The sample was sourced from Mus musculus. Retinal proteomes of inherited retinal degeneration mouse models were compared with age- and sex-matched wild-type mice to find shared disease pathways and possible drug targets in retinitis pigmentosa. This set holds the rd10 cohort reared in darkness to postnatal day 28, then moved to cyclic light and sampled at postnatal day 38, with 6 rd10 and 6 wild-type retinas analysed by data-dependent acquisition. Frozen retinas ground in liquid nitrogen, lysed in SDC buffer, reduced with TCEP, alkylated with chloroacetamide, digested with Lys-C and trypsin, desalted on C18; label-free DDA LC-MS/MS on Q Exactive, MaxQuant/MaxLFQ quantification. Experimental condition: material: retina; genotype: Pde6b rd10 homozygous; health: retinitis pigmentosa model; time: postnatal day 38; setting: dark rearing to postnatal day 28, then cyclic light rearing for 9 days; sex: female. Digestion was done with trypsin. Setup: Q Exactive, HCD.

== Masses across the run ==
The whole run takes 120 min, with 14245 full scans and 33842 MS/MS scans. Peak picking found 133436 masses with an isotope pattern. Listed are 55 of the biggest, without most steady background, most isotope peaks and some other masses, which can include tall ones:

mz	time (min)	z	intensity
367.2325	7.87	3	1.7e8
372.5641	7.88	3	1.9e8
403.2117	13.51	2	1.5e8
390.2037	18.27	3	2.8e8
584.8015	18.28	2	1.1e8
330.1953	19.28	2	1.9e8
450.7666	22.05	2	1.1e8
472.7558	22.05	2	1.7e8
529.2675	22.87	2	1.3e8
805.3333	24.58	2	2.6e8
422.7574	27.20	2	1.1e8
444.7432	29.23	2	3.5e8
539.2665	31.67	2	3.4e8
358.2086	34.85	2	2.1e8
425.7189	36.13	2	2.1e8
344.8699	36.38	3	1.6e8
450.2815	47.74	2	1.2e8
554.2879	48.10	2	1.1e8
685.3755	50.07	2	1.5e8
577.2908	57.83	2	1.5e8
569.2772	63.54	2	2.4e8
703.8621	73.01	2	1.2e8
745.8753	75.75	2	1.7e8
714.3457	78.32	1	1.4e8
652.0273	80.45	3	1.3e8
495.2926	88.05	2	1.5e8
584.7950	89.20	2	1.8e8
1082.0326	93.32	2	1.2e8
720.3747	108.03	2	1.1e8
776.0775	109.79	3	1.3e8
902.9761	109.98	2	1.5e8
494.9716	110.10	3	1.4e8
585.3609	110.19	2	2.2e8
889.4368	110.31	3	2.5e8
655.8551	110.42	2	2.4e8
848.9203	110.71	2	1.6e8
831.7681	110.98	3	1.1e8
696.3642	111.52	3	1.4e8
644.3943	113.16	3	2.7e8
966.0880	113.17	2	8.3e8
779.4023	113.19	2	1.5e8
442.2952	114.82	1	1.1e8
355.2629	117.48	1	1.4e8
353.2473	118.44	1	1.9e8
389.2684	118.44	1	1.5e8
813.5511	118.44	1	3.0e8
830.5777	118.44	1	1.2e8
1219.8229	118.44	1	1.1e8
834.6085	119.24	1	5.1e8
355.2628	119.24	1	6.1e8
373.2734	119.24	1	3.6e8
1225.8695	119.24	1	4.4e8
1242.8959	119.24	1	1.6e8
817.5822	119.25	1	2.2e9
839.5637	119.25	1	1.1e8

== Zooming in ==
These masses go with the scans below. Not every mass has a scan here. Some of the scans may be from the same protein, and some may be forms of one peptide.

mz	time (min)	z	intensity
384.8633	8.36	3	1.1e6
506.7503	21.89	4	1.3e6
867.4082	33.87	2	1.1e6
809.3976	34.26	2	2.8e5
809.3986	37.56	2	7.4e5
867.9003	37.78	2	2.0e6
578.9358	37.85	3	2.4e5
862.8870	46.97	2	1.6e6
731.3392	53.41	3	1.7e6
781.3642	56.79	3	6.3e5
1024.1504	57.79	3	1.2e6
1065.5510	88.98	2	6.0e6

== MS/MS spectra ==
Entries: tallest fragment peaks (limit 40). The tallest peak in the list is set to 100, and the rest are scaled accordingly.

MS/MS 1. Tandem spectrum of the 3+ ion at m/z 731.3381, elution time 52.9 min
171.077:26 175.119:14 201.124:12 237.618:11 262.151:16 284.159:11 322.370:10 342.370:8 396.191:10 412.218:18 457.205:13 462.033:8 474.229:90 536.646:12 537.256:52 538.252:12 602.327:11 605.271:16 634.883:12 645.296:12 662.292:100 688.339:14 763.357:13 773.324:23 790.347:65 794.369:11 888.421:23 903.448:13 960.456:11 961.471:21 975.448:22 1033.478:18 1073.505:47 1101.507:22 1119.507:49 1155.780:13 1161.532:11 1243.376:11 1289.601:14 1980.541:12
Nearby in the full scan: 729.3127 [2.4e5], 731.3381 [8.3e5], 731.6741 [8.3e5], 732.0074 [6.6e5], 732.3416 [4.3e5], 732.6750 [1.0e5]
Sequences that fit:
#1 GP[Oxidation]AGPP[Oxidation]GPPGASGSP[Oxidation]GLQGMP[Oxidation]GER [0.25]
#2 GP[Oxidation]AGPPGPP[Oxidation]GASGSP[Oxidation]GLQGMP[Oxidation]GER [0.25]
#3 GPAGPP[Oxidation]GPP[Oxidation]GASGSP[Oxidation]GLQGMP[Oxidation]GER [0.10]
Same sequence; the site is what is uncertain.
From: Collagen alpha-1(III) chain (Col3a1, P08121), if the peptide is right
Explained peaks, taking the likeliest candidate: {"171.077": "b2", "175.119": "y1", "237.618": "y4^2", "284.159": "internal P[Oxidation]GL", "396.191": "b5", "412.218": "internal P[Oxidation]GLQ", "457.205": "y4-17", "474.229": "y4", "537.256": "y10^2", "605.271": "y5", "645.296": "b8-18", "662.292": "y6", "773.324": "y7-17", "790.347": "y7", "888.421": "b11", "960.456": "y9", "975.448": "b12", "1073.505": "y10", "1101.507": "b14-18", "1119.507": "b14"}

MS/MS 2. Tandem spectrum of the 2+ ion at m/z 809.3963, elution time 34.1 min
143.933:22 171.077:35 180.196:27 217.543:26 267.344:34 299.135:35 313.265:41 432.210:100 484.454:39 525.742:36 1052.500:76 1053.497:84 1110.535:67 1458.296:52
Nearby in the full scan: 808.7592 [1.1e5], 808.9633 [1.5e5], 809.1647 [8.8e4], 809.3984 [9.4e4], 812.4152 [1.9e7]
Sequences that fit:
#1 GP[Oxidation]AGPIGPP[Oxidation]GPAGQP[Oxidation]GDK [0.35]
From: Collagen alpha-1(III) chain (Col3a1, P08121), if the peptide is right
Explained peaks: {"171.077": "b2", "299.135": "b4", "432.210": "y4", "1052.500": "y11", "1053.497": "y11 M+1"}

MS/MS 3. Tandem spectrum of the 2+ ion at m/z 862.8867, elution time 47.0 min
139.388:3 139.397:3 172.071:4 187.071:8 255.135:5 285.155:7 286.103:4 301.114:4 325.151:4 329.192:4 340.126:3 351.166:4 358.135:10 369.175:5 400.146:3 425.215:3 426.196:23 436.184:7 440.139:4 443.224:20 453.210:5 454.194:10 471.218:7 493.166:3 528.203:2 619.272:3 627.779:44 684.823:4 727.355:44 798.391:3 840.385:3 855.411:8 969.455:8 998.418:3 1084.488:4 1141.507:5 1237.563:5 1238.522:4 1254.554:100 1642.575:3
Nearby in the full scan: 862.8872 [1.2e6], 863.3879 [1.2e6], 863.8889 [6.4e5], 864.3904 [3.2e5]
Sequences that fit:
#1 GENGLP[Oxidation]GDNGAP[Oxidation]GPMGPR [0.70]
#2 GENGLP[Oxidation]GDNGAPGPM[Oxidation]GPR [0.15]
Same sequence; the site is what is uncertain.
From: Collagen alpha-1(III) chain (Col3a1, P08121)
Explained peaks, taking the likeliest candidate: {"172.071": "internal NG", "187.071": "b2", "285.155": "internal NGL", "286.103": "internal P[Oxidation]GD", "301.114": "b3", "329.192": "y3", "340.126": "b4-18", "358.135": "b4", "400.146": "internal P[Oxidation]GDN", "443.224": "a5", "453.210": "b5-18", "454.194": "b5-17", "471.218": "b5", "528.203": "internal P[Oxidation]GDNGA", "619.272": "y13-17^2", "627.779": "y13^2", "727.355": "y7", "798.391": "y8", "855.411": "y9", "969.455": "y10", "998.418": "b11", "1084.488": "y11", "1141.507": "y12", "1254.554": "y13"}

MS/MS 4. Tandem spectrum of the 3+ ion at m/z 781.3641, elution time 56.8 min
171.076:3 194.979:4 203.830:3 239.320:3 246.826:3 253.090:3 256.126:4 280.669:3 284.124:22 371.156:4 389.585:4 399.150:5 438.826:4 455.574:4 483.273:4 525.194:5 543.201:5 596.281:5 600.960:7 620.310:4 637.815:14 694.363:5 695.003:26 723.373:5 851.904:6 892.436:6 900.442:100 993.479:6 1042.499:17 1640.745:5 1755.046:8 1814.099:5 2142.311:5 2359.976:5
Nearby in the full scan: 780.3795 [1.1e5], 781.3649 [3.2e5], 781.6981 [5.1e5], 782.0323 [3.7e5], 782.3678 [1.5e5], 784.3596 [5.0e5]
Sequences that fit:
#1 DGSPGEP[Oxidation]GANGLP[Oxidation]GAAGERGPSGFR [0.25]
From: Collagen alpha-1(III) chain (Col3a1, P08121), if the peptide is right
Explained peaks: {"171.076": "internal P[Oxidation]G", "284.124": "internal PGE", "371.156": "internal SPGE", "525.194": "b6-18", "543.201": "b6", "620.310": "y6", "637.815": "y13^2", "694.363": "y14^2", "695.003": "y22^3", "900.442": "y19^2", "993.479": "y21^2"}

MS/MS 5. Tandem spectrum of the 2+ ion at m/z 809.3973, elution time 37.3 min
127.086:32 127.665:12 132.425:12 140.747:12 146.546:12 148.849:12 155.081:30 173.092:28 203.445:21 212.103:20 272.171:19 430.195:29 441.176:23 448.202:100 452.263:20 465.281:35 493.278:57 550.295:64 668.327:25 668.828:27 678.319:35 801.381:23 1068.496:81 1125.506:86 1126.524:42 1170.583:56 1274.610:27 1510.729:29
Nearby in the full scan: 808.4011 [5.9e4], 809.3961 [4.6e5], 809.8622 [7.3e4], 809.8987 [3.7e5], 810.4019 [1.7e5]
Sequences that fit: no confident match

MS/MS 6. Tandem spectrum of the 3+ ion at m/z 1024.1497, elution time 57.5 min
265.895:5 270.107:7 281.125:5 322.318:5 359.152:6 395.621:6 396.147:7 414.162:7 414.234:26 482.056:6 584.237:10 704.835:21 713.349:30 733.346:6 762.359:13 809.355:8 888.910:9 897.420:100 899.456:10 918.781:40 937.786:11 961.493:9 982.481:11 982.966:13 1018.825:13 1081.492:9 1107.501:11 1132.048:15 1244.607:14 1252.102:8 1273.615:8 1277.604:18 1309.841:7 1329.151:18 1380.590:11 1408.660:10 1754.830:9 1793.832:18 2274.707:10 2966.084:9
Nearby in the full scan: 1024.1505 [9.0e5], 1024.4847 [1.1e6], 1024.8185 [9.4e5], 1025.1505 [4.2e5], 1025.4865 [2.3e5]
Sequences that fit:
#1 GDSGPP[Oxidation]GPQGLQGIP[Oxidation]GTGGPP[Oxidation]GENGKP[Oxidation]GEP[Oxidation]GPK [0.30]
From: Collagen alpha-1(III) chain (Col3a1, P08121), if the peptide is right
Explained peaks: {"396.147": "b5-18", "414.162": "b5", "414.234": "y4", "584.237": "b7", "704.835": "y14^2", "713.349": "y7", "733.346": "y15^2", "809.355": "b9", "888.910": "y19-17^2", "897.420": "y19^2", "937.786": "y30^3", "982.481": "y21^2", "1107.501": "b12", "1277.604": "b14", "1329.151": "y28^2", "1408.660": "y14", "1793.832": "y19"}

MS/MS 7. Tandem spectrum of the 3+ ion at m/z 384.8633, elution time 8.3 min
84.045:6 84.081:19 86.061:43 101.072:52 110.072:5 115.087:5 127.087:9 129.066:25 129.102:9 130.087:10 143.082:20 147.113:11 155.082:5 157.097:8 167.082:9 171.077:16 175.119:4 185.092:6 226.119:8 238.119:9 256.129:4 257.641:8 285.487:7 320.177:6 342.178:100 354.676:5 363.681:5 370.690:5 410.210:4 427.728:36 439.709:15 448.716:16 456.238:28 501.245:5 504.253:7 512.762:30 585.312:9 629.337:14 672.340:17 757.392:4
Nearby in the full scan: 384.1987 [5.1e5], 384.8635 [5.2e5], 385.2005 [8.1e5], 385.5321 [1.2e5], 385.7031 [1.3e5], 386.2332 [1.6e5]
Sequences that fit:
#1 GAP[Oxidation]GPQGPRGDK [0.75]
From: Collagen alpha-1(III) chain (Col3a1, P08121), if the peptide is right
Explained peaks: {"84.045": "imm(Q-17)", "84.081": "imm(K-17)", "101.072": "a2", "129.066": "b2", "129.102": "y1-18", "130.087": "y1-17", "147.113": "y1", "342.178": "y10^3", "370.690": "y7-17^2", "427.728": "y8^2", "456.238": "y9^2", "504.253": "y10-17^2", "512.762": "y10^2", "629.337": "y6", "757.392": "y7"}

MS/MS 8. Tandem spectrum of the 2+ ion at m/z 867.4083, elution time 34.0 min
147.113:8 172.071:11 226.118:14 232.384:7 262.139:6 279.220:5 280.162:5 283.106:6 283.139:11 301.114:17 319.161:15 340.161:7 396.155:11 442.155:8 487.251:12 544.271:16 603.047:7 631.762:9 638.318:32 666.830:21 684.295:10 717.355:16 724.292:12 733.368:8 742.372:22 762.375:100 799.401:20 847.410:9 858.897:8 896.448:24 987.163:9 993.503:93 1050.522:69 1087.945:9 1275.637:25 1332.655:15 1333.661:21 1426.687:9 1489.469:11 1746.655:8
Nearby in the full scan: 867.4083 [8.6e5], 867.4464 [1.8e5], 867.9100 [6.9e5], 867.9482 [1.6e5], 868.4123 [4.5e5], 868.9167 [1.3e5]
Sequences that fit:
#1 NGETGPQGPPGPTGPAGDK [0.99]
From: Collagen alpha-1(III) chain (Col3a1, P08121)
Explained peaks: {"147.113": "y1", "172.071": "b2", "226.118": "internal PQ", "262.139": "y2", "283.106": "b3-18", "283.139": "internal GPQ", "301.114": "b3", "319.161": "y3", "340.161": "internal GPQG", "442.155": "b5-17", "487.251": "y5", "544.271": "y6", "638.318": "y14^2", "666.830": "y15^2", "684.295": "b7", "717.355": "y16^2", "724.292": "b8-17", "742.372": "y8", "799.401": "y9", "858.897": "precursor-17^2", "896.448": "y10", "993.503": "y11", "1050.522": "y12", "1275.637": "y14", "1332.655": "y15", "1333.661": "y15 M+1"}

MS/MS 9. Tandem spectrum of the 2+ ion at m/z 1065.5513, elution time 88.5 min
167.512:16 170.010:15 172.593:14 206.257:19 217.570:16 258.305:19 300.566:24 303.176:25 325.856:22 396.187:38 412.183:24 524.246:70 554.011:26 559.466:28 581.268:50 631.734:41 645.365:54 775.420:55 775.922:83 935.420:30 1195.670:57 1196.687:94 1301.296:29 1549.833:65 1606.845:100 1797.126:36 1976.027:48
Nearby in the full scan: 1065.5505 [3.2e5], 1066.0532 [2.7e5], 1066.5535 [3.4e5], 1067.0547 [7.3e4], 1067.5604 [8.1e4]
Sequences that fit:
#1 GPP[Oxidation]GAQGPP[Oxidation]GSP[Oxidation]GPLGIAGLTGAR [0.35]
From: Collagen alpha-1(III) chain (Col3a1, P08121), if the peptide is right
Explained peaks: {"303.176": "y3", "396.187": "b5", "524.246": "b6", "581.268": "b7", "645.365": "y7", "775.420": "y17^2", "775.922": "y17^2 M+1", "935.420": "b11", "1195.670": "y13", "1549.833": "y17", "1606.845": "y18", "1976.027": "y22"}

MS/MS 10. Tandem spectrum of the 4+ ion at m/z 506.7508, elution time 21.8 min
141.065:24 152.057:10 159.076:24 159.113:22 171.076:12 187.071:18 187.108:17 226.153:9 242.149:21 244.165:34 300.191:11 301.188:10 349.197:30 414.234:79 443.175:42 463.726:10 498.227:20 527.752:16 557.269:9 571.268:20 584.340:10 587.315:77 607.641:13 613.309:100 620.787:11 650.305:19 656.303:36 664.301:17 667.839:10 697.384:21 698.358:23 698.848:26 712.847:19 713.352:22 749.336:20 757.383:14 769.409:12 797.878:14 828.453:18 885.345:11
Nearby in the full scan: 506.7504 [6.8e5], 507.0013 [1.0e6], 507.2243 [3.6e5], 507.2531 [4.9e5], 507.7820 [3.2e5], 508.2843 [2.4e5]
Sequences that fit:
#1 GEP[Oxidation]GARGERGEAGSP[Oxidation]GIP[Oxidation]GPK [0.35]
From: Collagen alpha-1(III) chain (Col3a1, P08121), if the peptide is right
Explained peaks: {"159.076": "a2", "171.076": "internal P[Oxidation]G", "187.071": "b2", "226.153": "y2-18", "244.165": "y2", "301.188": "y3", "349.197": "y7^2", "414.234": "y4", "463.726": "b9^2", "584.340": "y6", "613.309": "y19^3", "620.787": "b13^2", "664.301": "b14^2", "697.384": "y7", "749.336": "b16^2"}

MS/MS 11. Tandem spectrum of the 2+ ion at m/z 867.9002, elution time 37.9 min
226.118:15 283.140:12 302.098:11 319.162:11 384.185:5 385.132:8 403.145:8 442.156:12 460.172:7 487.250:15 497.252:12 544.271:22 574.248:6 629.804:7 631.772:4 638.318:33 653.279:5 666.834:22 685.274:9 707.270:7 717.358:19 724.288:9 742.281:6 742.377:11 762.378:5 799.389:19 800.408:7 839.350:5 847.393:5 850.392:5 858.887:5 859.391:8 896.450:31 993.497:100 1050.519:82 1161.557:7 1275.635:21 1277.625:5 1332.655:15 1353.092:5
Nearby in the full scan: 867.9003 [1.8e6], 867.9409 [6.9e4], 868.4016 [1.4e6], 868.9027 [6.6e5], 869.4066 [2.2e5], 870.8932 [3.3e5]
Compared with scan 8, the neutral mass is about 0.98 Da heavier. Shared peaks include that scan's y10, y11, y12, y14, y14^2, y15, y15^2 and y16^2. Shifted by that mass: scan 8's b3 to 302.098, b7 to 685.274.
Sequences that fit:
#1 N[Deamidated]GETGPQGPPGPTGPAGDK [0.98]
From: Collagen alpha-1(III) chain (Col3a1, P08121)
Explained peaks: {"226.118": "internal PQ", "283.140": "internal GPQ", "302.098": "b3", "319.162": "y3", "384.185": "internal TGPQ", "385.132": "b4-18", "403.145": "b4", "442.156": "b5-18", "460.172": "b5", "487.250": "y5", "497.252": "y11^2", "544.271": "y6", "629.804": "y14-17^2", "638.318": "y14^2", "666.834": "y15^2", "685.274": "b7", "717.358": "y16^2", "724.288": "b8-18", "742.377": "y8", "799.389": "y9", "839.350": "b9", "858.887": "precursor-18^2", "859.391": "precursor-17^2", "896.450": "y10", "993.497": "y11", "1050.519": "y12", "1161.557": "y13-17", "1275.635": "y14", "1332.655": "y15"}

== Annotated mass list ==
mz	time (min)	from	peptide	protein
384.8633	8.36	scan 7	GAP[Oxidation]GPQGPRGDK (uncertain)	Col3a1, if the peptide is right
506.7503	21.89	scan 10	GEP[Oxidation]GARGERGEAGSP[Oxidation]GIP[Oxidation]GPK (only a guess)	Col3a1, if the peptide is right
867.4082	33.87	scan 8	NGETGPQGPPGPTGPAGDK	Col3a1
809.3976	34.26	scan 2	GP[Oxidation]AGPIGPP[Oxidation]GPAGQP[Oxidation]GDK (only a guess)	Col3a1, if the peptide is right
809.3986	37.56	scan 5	unknown	-
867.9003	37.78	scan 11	N[Deamidated]GETGPQGPPGPTGPAGDK	Col3a1
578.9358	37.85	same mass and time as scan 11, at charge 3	N[Deamidated]GETGPQGPPGPTGPAGDK	Col3a1
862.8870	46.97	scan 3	GENGLP[Oxidation]GDNGAP[Oxidation]GPMGPR (site uncertain)	Col3a1
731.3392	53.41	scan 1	GP[Oxidation]AGPP[Oxidation]GPPGASGSP[Oxidation]GLQGMP[Oxidation]GER (only a guess)	Col3a1, if the peptide is right
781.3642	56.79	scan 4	DGSPGEP[Oxidation]GANGLP[Oxidation]GAAGERGPSGFR (only a guess)	Col3a1, if the peptide is right
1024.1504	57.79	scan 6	GDSGPP[Oxidation]GPQGLQGIP[Oxidation]GTGGPP[Oxidation]GENGKP[Oxidation]GEP[Oxidation]GPK (only a guess)	Col3a1, if the peptide is right
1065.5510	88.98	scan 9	GPP[Oxidation]GAQGPP[Oxidation]GSP[Oxidation]GPLGIAGLTGAR (only a guess)	Col3a1, if the peptide is right

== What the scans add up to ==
- Scans 3, 8 and 11: 2 peptides of Collagen alpha-1(III) chain (Col3a1, P08121). These scans cover residues 284-301 and 610-628 of its 1464 residues. Scans 1, 2, 4, 6, 7, 9 and 10 may belong here too.